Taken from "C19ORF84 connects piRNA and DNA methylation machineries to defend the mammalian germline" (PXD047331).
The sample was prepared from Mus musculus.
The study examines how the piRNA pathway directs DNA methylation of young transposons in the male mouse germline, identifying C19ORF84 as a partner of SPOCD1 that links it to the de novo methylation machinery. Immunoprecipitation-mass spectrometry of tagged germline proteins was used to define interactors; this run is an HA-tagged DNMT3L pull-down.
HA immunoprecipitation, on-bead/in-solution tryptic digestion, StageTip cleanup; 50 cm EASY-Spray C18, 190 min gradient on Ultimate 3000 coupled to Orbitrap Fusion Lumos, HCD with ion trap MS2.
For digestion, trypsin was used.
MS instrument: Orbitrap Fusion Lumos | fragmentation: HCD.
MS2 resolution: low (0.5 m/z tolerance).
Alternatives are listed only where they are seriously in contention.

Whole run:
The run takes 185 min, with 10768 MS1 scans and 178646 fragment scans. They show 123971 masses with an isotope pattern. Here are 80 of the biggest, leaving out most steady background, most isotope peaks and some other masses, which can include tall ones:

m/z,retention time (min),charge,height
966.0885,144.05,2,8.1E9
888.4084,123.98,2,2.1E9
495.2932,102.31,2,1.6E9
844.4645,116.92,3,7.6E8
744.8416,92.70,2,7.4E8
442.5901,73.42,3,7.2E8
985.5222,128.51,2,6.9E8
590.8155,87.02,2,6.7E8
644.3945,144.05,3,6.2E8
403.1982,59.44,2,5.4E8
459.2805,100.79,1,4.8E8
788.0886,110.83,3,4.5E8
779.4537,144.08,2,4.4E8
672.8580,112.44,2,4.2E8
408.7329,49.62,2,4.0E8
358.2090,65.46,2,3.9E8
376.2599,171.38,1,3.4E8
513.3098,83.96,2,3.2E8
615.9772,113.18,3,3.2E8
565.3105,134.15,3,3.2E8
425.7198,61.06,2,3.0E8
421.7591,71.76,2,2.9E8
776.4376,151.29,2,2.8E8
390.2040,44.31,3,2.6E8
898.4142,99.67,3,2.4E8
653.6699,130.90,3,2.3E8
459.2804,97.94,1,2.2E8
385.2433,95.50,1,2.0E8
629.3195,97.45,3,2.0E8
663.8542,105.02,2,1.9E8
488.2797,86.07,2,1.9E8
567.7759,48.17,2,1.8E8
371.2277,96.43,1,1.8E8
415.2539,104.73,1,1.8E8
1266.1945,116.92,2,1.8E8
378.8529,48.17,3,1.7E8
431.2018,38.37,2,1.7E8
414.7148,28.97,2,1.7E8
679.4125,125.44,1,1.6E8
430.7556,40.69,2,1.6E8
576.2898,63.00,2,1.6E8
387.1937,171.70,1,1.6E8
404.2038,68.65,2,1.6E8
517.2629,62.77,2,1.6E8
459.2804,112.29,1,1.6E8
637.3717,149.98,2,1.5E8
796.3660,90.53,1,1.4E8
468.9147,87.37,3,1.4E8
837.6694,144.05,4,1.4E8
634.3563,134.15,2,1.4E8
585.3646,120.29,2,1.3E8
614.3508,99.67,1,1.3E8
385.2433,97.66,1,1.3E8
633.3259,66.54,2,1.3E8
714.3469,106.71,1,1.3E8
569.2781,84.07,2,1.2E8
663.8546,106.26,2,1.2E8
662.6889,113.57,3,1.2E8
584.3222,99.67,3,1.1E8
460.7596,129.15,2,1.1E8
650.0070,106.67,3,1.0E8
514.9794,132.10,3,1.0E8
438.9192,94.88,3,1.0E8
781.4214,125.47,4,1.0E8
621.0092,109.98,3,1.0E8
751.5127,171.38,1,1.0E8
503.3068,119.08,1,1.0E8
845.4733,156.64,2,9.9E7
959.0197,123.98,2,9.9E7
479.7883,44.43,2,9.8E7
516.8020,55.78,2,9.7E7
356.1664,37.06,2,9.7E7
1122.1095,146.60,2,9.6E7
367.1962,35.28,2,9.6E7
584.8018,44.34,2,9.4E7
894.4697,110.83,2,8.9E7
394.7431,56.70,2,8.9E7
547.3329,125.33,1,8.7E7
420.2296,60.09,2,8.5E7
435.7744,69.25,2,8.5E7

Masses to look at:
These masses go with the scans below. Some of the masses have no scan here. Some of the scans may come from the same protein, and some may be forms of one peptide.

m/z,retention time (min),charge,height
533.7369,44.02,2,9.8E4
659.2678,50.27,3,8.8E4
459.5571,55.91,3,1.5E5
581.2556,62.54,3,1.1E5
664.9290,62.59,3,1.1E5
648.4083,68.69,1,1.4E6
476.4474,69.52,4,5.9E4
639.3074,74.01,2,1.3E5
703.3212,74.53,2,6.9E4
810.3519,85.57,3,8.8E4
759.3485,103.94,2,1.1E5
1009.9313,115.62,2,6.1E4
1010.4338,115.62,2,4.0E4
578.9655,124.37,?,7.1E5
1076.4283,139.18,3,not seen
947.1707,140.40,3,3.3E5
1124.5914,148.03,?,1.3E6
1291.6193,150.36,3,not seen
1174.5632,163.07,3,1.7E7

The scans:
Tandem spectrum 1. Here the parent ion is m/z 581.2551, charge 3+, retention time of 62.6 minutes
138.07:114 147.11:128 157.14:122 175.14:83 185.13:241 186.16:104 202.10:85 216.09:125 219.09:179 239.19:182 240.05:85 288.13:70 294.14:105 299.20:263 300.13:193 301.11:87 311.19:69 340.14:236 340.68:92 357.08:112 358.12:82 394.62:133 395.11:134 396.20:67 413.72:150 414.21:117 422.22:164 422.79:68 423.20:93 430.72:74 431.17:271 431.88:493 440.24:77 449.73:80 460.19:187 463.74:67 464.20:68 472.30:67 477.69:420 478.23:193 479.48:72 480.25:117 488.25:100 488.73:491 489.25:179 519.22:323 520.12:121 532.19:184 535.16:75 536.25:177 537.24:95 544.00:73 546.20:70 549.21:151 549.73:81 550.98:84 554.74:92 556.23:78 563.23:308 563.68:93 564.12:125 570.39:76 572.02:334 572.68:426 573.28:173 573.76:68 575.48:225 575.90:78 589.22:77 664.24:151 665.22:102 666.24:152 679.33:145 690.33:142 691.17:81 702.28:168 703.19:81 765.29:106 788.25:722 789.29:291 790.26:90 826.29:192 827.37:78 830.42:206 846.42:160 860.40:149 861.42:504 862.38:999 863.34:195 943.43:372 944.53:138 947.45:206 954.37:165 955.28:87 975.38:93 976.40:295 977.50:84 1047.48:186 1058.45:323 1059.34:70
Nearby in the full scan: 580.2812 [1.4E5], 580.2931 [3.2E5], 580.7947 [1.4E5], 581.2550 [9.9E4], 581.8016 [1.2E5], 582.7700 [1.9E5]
Ion assignments:
175.14 → y1+
422.22 → y3+
519.22 → y4+
788.25 → y7+
394.62 → y7++
395.11 → b3+
679.33 → b5+
340.14 → b5++
826.29 → b6+
413.72 → b6++
954.37 → b7+
477.69 → b7++
554.74 → b9++
532.19 → b4+ or y9++
575.48 → p-H2O+++
520.12 → y4+ iso1
789.29 → y7+ iso1
827.37 → b6+ iso1
955.28 → b7+ iso1
Potential peptides: {"HQEHFFQPGDPC(+57.02)SR": 0.99}

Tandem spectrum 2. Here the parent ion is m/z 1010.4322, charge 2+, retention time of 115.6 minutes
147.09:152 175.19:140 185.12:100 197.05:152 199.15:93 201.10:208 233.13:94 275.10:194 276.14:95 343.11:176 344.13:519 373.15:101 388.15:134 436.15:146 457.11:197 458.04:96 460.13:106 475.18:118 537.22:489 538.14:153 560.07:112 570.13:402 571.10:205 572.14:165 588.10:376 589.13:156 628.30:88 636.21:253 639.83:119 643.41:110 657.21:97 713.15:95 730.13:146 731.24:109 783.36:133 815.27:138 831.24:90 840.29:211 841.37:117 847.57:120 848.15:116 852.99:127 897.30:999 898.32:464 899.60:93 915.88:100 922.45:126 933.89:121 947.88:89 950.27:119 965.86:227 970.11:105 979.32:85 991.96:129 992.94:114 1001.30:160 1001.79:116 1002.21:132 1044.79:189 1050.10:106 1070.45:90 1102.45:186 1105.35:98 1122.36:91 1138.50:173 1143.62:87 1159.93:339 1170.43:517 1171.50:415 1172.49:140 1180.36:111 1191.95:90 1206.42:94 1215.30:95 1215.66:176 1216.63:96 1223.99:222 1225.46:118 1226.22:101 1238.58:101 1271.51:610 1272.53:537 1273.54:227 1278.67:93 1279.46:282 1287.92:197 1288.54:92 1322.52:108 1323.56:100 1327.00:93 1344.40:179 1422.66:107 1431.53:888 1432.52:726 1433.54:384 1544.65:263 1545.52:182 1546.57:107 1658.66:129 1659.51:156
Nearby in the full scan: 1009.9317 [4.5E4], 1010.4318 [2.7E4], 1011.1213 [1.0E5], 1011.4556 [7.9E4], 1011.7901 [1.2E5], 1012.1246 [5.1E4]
Ion assignments:
436.15 → y3+
537.22 → y4+
636.21 → y5+
783.36 → y6+
840.29 → y7+
897.30 → y8+
1170.43 → y10+
1271.51 → y11+
1431.53 → y12+
1544.65 → y13+
1658.66 → y14+
201.10 → b2+
475.18 → b4+
588.10 → b5+
1122.36 → b9+
343.11 → b3-H2O+
457.11 → b4-H2O+
570.13 → b5-H2O+
730.13 → b6-H2O+
831.24 → b7-H2O+
1105.35 → b9-NH3+
560.07 → a5+
538.14 → y4+ iso1
589.13 → b5+ iso1
841.37 → y7+ iso1
898.32 → y8+ iso1
1171.50 → y10+ iso1
1272.53 → y11+ iso1
1432.52 → y12+ iso1
1545.52 → y13+ iso1
1659.51 → y14+ iso1
Potential peptides: {"EAC(+57.02)NLC(+57.02)TC(+57.02)LGGFVTC(+57.02)TR picked at isotope +1": 0.99}

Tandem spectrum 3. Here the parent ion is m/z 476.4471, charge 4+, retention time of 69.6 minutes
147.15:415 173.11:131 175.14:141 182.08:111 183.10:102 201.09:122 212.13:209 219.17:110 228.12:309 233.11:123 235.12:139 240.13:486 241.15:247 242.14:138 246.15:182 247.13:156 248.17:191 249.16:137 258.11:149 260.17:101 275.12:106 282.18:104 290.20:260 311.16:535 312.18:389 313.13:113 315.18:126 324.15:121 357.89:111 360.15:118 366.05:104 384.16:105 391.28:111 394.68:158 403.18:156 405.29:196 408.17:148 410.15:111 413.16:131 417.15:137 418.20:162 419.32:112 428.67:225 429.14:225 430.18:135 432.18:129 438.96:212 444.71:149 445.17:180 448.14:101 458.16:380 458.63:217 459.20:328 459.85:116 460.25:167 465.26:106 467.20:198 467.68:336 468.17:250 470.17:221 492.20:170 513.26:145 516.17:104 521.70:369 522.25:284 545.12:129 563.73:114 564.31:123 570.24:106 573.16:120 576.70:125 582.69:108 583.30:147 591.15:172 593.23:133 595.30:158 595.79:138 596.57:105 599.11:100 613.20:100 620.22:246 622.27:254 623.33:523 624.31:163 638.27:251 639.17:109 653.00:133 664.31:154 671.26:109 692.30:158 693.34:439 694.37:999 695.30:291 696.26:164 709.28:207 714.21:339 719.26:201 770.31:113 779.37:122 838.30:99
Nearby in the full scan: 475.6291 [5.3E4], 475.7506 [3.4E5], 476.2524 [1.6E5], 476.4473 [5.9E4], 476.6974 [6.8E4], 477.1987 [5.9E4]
Ion assignments:
175.14 → y1+
290.20 → y2+
405.29 → y3+
620.22 → y5+
719.26 → y6+
521.70 → y9++
595.30 → y10++
653.00 → y11++
413.16 → b3+
470.17 → b4+
599.11 → b5+
714.21 → b6+
Potential peptides: {"DC(+57.02)HGEDFSVHVTNDDR": 0.99}

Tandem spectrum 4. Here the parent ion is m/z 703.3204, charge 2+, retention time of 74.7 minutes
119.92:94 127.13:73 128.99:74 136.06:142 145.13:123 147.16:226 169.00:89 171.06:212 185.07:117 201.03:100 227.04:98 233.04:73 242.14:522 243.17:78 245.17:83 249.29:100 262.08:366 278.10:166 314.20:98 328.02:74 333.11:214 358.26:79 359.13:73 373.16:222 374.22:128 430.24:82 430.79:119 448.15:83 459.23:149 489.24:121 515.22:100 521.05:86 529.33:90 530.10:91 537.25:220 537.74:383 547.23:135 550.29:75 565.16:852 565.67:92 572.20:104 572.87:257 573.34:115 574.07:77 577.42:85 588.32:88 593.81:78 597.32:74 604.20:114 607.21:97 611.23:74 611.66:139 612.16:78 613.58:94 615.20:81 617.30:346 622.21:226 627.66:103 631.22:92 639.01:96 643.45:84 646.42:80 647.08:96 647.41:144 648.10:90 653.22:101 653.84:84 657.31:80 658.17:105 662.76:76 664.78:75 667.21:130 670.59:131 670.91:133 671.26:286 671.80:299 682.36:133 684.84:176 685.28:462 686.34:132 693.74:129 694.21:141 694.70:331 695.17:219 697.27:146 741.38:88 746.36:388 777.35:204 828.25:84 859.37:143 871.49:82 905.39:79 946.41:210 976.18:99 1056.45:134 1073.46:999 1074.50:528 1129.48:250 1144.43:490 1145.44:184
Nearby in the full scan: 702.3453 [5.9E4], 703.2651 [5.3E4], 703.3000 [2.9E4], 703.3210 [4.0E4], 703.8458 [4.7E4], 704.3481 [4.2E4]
Ion assignments:
373.16 → y3+
617.30 → y5+
777.35 → y6+
905.39 → y7+
1073.46 → y9+
537.74 → y9++
1144.43 → y10+
572.87 → y10++
262.08 → b2+
333.11 → b3+
430.24 → b4+
1056.45 → y9-NH3+
611.23 → b6-H2O+
612.16 → b6-NH3+
694.70 → p-H2O++
119.92 → imm. F
1074.50 → y9+ iso1
1145.44 → y10+ iso1
Potential peptides: {"TC(+57.02)APAQC(+57.02)PFPTR": 0.99}

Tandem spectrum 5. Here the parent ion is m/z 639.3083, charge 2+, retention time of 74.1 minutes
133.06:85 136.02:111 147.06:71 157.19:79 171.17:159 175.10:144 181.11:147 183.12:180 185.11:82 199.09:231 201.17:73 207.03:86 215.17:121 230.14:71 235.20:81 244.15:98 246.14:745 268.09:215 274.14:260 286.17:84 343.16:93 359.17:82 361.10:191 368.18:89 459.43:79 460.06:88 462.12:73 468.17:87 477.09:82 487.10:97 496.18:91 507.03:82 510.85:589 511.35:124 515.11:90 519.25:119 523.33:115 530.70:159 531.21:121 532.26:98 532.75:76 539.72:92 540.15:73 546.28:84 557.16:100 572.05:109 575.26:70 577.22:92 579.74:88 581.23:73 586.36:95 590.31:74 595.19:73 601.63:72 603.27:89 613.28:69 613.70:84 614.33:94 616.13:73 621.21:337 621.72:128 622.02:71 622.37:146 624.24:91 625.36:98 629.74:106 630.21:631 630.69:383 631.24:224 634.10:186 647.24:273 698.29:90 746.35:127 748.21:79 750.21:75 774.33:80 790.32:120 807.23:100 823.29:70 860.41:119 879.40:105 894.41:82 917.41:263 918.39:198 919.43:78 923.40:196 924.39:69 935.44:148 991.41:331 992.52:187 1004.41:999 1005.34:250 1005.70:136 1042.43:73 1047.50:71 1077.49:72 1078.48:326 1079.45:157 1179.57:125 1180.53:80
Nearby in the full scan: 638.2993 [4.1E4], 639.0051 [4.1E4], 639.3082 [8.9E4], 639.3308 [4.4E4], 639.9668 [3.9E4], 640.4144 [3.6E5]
Ion assignments:
175.10 → y1+
246.14 → y2+
359.17 → y3+
519.25 → y4+
647.24 → y5+
746.35 → y6+
860.41 → y7+
917.41 → y8+
459.43 → y8++
1004.41 → y9+
274.14 → b2+
361.10 → b3+
157.19 → y1-H2O+
343.16 → b3-H2O+
515.11 → b5-NH3+
613.28 → b6-H2O+
133.06 → a1+
603.27 → a6+
630.21 → p-H2O++
918.39 → y8+ iso1
1005.34 → y9+ iso1
Potential peptides: {"C(+57.02)LSGNVQC(+57.02)LAR": 0.99}

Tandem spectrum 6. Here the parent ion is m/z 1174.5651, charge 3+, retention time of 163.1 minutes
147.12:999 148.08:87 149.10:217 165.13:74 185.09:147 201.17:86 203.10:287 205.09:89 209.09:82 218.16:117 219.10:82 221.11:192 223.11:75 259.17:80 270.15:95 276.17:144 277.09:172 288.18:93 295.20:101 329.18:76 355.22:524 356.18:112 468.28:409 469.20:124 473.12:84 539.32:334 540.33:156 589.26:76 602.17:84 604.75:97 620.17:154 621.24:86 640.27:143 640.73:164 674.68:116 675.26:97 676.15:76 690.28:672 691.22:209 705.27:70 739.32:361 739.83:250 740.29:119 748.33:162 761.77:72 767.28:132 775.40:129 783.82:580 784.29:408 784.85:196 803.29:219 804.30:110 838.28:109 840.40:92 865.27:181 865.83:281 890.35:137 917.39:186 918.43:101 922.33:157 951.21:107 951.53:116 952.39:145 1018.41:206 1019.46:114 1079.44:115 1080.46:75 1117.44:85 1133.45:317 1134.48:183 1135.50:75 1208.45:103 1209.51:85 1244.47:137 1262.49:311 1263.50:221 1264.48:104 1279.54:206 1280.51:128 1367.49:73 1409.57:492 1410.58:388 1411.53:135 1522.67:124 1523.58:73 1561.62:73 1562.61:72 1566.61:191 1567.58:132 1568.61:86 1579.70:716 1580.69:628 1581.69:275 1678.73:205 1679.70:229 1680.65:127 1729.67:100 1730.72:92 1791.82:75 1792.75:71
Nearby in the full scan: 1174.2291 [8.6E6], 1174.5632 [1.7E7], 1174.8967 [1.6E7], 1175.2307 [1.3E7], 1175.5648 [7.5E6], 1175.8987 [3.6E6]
Ion assignments:
147.12 → y1+
1729.67 → y15+
865.83 → y15++
922.33 → y16++
295.20 → b2+
468.28 → b7++
589.26 → b9++
1566.61 → b12+
783.82 → b12++
840.40 → b13++
1262.49 → b21++
276.17 → y2-H2O+
803.29 → b6-NH3+
917.39 → b7-H2O+
277.09 → b2-H2O+ or y2-NH3+
804.30 → b6-NH3+ iso1
918.43 → b7-H2O+ iso1
1567.58 → b12+ iso1
1730.72 → y15+ iso1
Potential peptides: {"M(+15.99)FYSFQDKLNLYLIMEFLPGGDMMTLLM(+15.99)K": 0.75, "M(+15.99)FYSFQDKLNLYLIMEFLPGGDM(+15.99)MTLLMK": 0.05, "M(+15.99)FYSFQDKLNLYLIMEFLPGGDMM(+15.99)TLLMK": 0.05}
Positional isomers that this scan does not fully resolve.

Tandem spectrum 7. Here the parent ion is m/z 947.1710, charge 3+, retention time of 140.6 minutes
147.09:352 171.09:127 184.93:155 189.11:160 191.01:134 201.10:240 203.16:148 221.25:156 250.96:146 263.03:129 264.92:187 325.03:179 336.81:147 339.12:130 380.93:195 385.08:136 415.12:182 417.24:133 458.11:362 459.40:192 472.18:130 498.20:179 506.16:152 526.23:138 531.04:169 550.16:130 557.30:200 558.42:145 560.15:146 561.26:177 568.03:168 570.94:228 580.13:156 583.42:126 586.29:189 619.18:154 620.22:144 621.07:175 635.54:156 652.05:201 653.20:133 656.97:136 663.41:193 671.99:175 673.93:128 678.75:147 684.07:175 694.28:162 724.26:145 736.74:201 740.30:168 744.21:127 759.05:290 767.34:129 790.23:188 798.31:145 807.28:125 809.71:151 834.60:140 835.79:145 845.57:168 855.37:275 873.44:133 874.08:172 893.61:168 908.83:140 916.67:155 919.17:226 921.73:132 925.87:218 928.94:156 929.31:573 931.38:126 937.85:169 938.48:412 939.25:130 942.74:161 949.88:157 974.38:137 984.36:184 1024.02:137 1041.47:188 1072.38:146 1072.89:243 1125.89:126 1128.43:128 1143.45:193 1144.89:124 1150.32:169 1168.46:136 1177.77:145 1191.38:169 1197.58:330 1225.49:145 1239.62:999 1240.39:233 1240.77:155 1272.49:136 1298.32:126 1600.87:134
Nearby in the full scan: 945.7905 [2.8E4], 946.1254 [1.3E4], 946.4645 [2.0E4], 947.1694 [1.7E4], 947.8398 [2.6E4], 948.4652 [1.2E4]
Ion assignments: no assignments
Potential peptides: none found

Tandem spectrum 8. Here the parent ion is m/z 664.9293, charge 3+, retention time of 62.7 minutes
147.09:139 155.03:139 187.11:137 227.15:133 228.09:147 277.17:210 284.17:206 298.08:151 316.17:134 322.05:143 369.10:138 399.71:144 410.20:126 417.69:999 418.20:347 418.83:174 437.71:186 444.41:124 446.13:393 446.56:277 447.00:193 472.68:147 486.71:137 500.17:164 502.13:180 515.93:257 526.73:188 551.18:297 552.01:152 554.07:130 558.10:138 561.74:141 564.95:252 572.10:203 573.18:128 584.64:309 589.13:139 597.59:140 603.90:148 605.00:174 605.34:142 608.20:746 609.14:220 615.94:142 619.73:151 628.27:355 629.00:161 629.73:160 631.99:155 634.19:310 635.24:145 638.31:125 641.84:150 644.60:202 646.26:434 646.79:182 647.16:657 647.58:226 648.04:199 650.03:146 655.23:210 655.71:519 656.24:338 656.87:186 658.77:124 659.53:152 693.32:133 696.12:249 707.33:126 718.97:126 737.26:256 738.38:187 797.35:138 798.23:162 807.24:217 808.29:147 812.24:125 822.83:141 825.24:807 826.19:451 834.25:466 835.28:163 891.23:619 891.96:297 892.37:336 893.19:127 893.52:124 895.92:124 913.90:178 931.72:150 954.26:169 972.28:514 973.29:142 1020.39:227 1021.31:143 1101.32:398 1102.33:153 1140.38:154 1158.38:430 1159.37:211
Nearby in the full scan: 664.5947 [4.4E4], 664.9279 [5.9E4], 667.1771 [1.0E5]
Ion assignments:
551.18 → y4+
608.20 → y5+
737.26 → y6+
834.25 → y7+
417.69 → y7++
891.23 → y8+
446.13 → y8++
1020.39 → y9+
584.64 → y10++
931.72 → y16++
284.17 → b5++
696.12 → b6+
825.24 → b7+
972.28 → b8+
486.71 → b8++
1101.32 → b9+
1158.38 → b10+
628.27 → b11++
807.24 → b7-H2O+
954.26 → b8-H2O+
1140.38 → b10-H2O+
609.14 → y5+ iso1
826.19 → b7+ iso1
835.28 → y7+ iso1
973.29 → b8+ iso1
1021.31 → y9+ iso1
1102.33 → b9+ iso1
1159.37 → b10+ iso1
Potential peptides: {"EHQDGEEFEGPEGSC(+57.02)ER picked at isotope +1": 0.99}

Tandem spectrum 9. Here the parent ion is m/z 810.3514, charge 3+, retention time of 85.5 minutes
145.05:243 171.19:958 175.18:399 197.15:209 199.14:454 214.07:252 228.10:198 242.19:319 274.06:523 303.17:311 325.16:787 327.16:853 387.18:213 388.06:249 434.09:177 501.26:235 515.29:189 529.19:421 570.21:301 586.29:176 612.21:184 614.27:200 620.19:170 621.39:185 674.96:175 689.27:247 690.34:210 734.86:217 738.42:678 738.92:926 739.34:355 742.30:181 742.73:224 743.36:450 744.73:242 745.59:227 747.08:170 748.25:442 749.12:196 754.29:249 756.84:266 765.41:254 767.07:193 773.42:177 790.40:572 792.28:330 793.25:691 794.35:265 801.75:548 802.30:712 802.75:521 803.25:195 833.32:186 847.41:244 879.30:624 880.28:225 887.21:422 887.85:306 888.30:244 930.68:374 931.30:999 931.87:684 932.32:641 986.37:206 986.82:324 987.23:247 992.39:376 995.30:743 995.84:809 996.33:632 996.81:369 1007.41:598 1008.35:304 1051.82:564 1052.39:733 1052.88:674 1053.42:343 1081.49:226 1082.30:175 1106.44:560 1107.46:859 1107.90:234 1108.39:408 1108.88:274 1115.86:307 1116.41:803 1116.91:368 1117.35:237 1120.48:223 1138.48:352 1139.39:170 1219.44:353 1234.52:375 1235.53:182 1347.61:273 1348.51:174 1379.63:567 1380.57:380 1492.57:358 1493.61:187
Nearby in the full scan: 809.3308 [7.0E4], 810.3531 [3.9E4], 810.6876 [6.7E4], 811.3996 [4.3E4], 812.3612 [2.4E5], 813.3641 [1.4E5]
Ion assignments:
175.18 → y1+
303.17 → y3+
529.19 → y5+
689.27 → y6+
790.40 → y7+
1081.49 → y10+
1138.48 → y11+
570.21 → y11++
887.21 → y15++
931.30 → y16++
995.84 → y17++
1052.39 → y18++
1116.41 → y19++
199.14 → b2+
327.16 → b3+
674.96 → b11++
228.10 → y2-H2O+
773.42 → y7-NH3+
171.19 → a2+
742.73 → y13++ or b13-H2O++
1082.30 → y10+ iso1
1139.39 → y11+ iso1
Potential peptides: {"VVQLESC(+57.02)EC(+57.02)WGPGHTC(+57.02)PEGAR": 0.99}

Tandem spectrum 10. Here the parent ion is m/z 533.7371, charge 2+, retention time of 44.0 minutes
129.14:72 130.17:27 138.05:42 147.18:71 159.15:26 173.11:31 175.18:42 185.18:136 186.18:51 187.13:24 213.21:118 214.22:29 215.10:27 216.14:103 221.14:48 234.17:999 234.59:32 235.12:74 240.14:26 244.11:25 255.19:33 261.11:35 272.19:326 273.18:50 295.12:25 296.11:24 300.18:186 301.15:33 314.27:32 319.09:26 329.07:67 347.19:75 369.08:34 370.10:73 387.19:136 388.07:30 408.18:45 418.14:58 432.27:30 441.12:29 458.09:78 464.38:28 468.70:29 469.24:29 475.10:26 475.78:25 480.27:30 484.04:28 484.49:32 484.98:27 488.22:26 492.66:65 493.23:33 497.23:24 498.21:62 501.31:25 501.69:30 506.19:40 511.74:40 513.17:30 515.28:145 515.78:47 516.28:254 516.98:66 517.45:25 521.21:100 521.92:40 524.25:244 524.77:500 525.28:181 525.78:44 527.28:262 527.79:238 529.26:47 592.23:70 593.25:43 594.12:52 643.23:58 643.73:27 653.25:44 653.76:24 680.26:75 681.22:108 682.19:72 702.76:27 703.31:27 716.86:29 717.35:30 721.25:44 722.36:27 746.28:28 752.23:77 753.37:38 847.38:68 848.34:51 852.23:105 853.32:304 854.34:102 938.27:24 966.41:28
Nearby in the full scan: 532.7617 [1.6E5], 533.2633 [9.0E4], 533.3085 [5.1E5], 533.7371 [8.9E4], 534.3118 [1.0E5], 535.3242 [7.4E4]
Ion assignments:
147.18 → y1+
408.18 → y3+
521.21 → y4+
592.23 → y5+
475.10 → b4+
703.31 → y6-H2O+
329.07 → b3-NH3+
458.09 → b4-NH3+
529.26 → b5-NH3+
524.77 → p-H2O++
Potential peptides: {"QGC(+57.02)EALM(+15.99)NK": 0.99}

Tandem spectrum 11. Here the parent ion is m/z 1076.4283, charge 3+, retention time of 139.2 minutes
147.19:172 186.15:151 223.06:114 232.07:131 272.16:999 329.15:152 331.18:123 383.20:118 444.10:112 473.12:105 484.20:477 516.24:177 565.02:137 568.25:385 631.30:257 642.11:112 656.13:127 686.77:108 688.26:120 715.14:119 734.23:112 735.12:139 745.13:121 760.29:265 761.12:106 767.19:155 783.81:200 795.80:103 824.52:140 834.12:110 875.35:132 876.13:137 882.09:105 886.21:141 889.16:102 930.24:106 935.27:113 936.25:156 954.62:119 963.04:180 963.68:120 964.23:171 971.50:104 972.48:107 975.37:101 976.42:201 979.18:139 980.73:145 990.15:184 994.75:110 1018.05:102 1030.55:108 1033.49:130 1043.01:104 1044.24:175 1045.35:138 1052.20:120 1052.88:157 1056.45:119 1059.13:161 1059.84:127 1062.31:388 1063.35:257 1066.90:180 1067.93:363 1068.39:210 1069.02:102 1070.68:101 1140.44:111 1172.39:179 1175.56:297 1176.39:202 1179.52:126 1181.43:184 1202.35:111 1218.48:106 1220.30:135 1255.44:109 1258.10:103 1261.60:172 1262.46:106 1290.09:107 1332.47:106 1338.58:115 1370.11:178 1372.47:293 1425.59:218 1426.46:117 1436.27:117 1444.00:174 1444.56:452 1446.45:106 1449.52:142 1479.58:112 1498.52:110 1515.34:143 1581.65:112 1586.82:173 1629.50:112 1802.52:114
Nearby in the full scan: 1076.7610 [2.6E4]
Ion assignments:
272.16 → y2+
484.20 → y4+
631.30 → y5+
760.29 → y6+
975.37 → y8+
1062.31 → y9+
1175.56 → y10+
1338.58 → y11+
1425.59 → y12+
1581.65 → y14+
1066.90 → y18++
1332.47 → y23++
565.02 → b4+
1802.52 → b15+
1372.47 → b23++
715.14 → b6-H2O+
1515.34 → b12-H2O+
936.25 → b16-H2O++
1290.09 → b22-H2O++
1070.68 → p-H2O+++
761.12 → y6+ iso1
1063.35 → y9+ iso1
1176.39 → y10+ iso1
1426.46 → y12+ iso1
Potential peptides: {"EDC(+57.02)C(+57.02)PAC(+57.02)DSC(+57.02)DYLGVSYLSSQEFPDPR": 0.99}

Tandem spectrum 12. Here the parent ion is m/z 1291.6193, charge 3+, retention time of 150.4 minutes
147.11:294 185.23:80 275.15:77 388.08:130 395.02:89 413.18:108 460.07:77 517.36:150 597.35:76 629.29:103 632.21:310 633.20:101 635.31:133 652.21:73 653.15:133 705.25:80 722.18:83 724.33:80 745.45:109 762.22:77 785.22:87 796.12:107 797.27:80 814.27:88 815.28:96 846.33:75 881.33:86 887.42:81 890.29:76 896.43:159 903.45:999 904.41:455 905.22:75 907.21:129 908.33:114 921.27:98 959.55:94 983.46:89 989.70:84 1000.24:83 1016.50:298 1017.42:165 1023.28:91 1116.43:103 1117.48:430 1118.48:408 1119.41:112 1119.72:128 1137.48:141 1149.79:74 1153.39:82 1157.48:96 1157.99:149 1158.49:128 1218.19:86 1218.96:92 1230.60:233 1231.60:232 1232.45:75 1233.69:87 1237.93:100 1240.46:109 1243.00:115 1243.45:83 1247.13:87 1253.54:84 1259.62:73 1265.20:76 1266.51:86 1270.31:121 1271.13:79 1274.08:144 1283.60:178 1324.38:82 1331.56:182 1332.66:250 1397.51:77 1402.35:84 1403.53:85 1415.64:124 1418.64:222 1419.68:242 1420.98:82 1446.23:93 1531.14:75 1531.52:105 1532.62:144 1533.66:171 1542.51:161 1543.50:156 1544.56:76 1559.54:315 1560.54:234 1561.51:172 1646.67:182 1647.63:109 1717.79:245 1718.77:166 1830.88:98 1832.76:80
Ion assignments:
147.11 → y1+
275.15 → y2+
388.08 → y3+
632.21 → y5+
745.45 → y6+
846.33 → y7+
903.45 → y8+
1016.50 → y9+
1117.48 → y10+
1230.60 → y11+
1331.56 → y12+
1418.64 → y13+
1532.62 → y14+
1646.67 → y15+
1717.79 → y16+
1830.88 → y17+
1157.99 → y22++
1531.14 → y29++
653.15 → b5+
1023.28 → b8+
1137.48 → b9+
1559.54 → b13+
1542.51 → b13-NH3+
1218.96 → b22-H2O++
785.22 → a6+
1531.52 → a13+
633.20 → y5+ iso1
904.41 → y8+ iso1
1017.42 → y9+ iso1
1419.68 → y13+ iso1
1533.66 → y14+ iso1
1543.50 → b13-NH3+ iso1
1560.54 → b13+ iso1
1647.63 → y15+ iso1
1718.77 → y16+ iso1
Potential peptides: {"EVNYM(+15.99)C(+57.02)PLNSDGYPDSLALANNSTLTIGTIDEIQK": 0.90}

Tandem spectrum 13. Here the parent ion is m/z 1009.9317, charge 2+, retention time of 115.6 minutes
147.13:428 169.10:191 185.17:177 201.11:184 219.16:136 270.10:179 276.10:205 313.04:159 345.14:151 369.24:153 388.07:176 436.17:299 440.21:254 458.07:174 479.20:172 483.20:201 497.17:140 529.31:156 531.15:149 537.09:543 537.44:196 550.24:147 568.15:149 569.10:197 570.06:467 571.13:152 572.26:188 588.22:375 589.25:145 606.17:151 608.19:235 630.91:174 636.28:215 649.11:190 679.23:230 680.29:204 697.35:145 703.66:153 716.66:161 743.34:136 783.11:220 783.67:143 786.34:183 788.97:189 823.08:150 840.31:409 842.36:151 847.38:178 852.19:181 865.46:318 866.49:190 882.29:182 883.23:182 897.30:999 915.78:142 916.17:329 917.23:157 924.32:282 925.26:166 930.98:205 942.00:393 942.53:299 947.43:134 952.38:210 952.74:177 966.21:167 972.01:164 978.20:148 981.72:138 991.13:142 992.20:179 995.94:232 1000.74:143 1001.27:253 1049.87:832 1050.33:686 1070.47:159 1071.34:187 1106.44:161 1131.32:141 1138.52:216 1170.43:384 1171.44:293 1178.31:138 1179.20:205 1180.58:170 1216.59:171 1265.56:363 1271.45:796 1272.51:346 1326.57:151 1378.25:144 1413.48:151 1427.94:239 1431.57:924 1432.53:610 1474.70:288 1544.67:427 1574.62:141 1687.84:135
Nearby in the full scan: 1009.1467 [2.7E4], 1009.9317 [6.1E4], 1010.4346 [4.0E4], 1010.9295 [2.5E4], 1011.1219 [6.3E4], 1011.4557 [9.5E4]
Ion assignments:
276.10 → y2+
436.17 → y3+
537.09 → y4+
636.28 → y5+
783.11 → y6+
840.31 → y7+
897.30 → y8+
1170.43 → y10+
1271.45 → y11+
1431.57 → y12+
1544.67 → y13+
201.11 → b2+
588.22 → b5+
1179.20 → b10+
1413.48 → y12-H2O+
458.07 → b4-NH3+
570.06 → b5-H2O+
992.20 → b8-NH3+
1000.74 → p-H2O++
589.25 → b5+ iso1
1171.44 → y10+ iso1
1272.51 → y11+ iso1
1432.53 → y12+ iso1
Potential peptides: {"EAC(+57.02)NLC(+57.02)TC(+57.02)LGGFVTC(+57.02)TR": 0.99}

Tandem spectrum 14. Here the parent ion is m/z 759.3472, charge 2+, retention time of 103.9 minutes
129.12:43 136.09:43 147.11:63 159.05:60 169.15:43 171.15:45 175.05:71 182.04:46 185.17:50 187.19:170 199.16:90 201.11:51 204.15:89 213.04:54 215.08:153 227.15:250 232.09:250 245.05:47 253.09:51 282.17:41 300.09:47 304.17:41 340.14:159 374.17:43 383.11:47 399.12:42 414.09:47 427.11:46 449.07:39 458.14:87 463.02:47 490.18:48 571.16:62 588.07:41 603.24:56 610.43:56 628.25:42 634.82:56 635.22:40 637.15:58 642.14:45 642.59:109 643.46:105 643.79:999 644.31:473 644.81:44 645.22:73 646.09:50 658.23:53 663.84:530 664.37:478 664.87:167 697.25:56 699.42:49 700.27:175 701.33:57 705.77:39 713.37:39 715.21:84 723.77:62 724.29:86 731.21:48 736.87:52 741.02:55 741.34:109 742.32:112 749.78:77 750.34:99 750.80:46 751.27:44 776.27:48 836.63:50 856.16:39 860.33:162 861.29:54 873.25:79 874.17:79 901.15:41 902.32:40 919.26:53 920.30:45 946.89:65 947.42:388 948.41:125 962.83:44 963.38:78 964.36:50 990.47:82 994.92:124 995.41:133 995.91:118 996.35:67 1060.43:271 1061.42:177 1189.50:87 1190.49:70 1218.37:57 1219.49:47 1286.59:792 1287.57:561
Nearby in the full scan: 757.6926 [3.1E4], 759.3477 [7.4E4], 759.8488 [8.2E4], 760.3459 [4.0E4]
Ion assignments:
175.05 → y1+
304.17 → y2+
490.18 → y3+
603.24 → y4+
700.27 → y5+
860.33 → y6+
947.42 → y7+
1060.43 → y8+
1189.50 → y9+
1286.59 → y10+
643.79 → y10++
724.29 → y11++
232.09 → b2+
458.14 → b4+
571.16 → b5+
658.23 → b6+
204.15 → a2+
750.34 → p-H2O++
159.05 → imm. W
701.33 → y5+ iso1
861.29 → y6+ iso1
948.41 → y7+ iso1
1061.42 → y8+ iso1
1190.49 → y9+ iso1
1287.57 → y10+ iso1
Potential peptides: {"AC(+57.02)PELSC(+57.02)PLWER": 0.99}

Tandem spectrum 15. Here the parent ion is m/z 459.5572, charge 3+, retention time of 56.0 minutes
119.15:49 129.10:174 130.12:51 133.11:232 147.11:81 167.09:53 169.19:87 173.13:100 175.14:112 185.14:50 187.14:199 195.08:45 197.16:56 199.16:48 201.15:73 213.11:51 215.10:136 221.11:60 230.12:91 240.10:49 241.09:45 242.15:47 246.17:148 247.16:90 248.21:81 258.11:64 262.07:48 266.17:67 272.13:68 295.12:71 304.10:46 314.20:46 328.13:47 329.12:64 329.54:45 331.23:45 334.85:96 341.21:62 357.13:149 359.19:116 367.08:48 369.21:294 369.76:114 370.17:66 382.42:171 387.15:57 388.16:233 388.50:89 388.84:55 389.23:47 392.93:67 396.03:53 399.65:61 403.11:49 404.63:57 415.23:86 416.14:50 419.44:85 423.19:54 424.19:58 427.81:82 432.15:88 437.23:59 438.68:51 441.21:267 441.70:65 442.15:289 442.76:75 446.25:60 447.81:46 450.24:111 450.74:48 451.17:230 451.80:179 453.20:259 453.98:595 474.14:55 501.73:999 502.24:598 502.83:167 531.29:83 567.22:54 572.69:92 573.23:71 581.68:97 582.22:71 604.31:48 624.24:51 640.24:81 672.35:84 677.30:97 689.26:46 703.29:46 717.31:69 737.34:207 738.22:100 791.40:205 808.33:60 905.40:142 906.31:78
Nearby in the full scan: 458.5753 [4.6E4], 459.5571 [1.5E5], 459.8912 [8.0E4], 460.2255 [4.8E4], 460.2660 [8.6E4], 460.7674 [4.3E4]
Ion assignments:
175.14 → y1+
272.13 → y2+
808.33 → y7+
404.63 → y7++
905.40 → y8+
453.20 → y8++
501.73 → y9++
581.68 → y10++
388.50 → y10+++
215.10 → b2+
357.13 → b3-H2O+
187.14 → a2+
369.21 → y6++ or b7++
640.24 → y5+ or b6+
737.34 → y6+ or b7+
906.31 → y8+ iso1
Potential peptides: {"LTC(+57.02)PPAPC(+57.02)AHPR": 0.99}

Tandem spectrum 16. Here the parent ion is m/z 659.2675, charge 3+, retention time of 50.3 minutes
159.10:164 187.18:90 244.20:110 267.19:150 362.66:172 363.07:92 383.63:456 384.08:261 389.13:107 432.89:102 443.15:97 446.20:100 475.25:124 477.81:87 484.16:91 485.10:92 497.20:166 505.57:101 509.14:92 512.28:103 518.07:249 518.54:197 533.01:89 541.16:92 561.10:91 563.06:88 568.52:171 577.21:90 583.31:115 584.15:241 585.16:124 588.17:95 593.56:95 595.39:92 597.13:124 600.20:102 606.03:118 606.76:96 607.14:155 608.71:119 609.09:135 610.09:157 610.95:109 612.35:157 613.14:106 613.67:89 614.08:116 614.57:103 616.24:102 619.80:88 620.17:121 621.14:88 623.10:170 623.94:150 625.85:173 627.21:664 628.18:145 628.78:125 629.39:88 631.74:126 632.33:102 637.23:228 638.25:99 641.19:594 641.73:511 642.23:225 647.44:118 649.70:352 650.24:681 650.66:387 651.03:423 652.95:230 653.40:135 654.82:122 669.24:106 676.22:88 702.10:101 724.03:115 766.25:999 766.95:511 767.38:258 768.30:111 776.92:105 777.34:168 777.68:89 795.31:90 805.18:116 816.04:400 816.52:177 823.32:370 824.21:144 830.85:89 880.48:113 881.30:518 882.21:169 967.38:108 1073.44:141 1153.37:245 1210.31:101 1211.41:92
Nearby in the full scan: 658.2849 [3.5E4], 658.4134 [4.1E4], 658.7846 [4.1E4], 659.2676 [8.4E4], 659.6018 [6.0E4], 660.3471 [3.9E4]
Ion assignments:
509.14 → y4+
669.24 → y5+
766.25 → y6+
383.63 → y6++
881.30 → y7+
1153.37 → y10+
577.21 → y10++
627.21 → b6+
362.66 → b7++
823.32 → b8+
967.38 → b10+
484.16 → b10++
795.31 → a8+
628.18 → b6+ iso1
824.21 → b8+ iso1
882.21 → y7+ iso1
Potential peptides: {"EHSSGEPVGSQDPC(+57.02)SSC(+57.02)R": 0.99}

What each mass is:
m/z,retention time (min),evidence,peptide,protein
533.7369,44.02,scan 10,QGC(+57.02)EALM(+15.99)NK,Fzd7 (or a close relative)
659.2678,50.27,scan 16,EHSSGEPVGSQDPC(+57.02)SSC(+57.02)R,Kcp
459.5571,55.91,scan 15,LTC(+57.02)PPAPC(+57.02)AHPR,Kcp
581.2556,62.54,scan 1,HQEHFFQPGDPC(+57.02)SR,Kcp
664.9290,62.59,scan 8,EHQDGEEFEGPEGSC(+57.02)ER picked at isotope +1,Kcp
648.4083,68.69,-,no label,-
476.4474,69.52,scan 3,DC(+57.02)HGEDFSVHVTNDDR,Kcp
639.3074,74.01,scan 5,C(+57.02)LSGNVQC(+57.02)LAR,Kcp
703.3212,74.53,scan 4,TC(+57.02)APAQC(+57.02)PFPTR,Kcp
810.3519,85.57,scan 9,VVQLESC(+57.02)EC(+57.02)WGPGHTC(+57.02)PEGAR,Kcp
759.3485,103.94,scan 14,AC(+57.02)PELSC(+57.02)PLWER,Kcp
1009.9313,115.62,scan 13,EAC(+57.02)NLC(+57.02)TC(+57.02)LGGFVTC(+57.02)TR,Kcp
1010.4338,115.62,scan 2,EAC(+57.02)NLC(+57.02)TC(+57.02)LGGFVTC(+57.02)TR picked at isotope +1,Kcp
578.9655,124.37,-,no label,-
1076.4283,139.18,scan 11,EDC(+57.02)C(+57.02)PAC(+57.02)DSC(+57.02)DYLGVSYLSSQEFPDPR,Kcp
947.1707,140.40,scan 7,no label,-
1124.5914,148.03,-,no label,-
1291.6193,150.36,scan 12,EVNYM(+15.99)C(+57.02)PLNSDGYPDSLALANNSTLTIGTIDEIQK,Ddb1
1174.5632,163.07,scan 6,M(+15.99)FYSFQDKLNLYLIMEFLPGGDMMTLLM(+15.99)K (site uncertain),Stk38

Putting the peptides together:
- Scans 1, 2, 3, 4, 5, 8, 9, 11, 13, 14, 15 and 16: 11 peptides of Kielin/chordin-like protein (Kcp, Q3U492). These scans cover residues 86-106, 320-337, 629-639, 678-691, 704-715, 762-817, 907-923, 1121-1132 and 1243-1258 of its 1550 residues.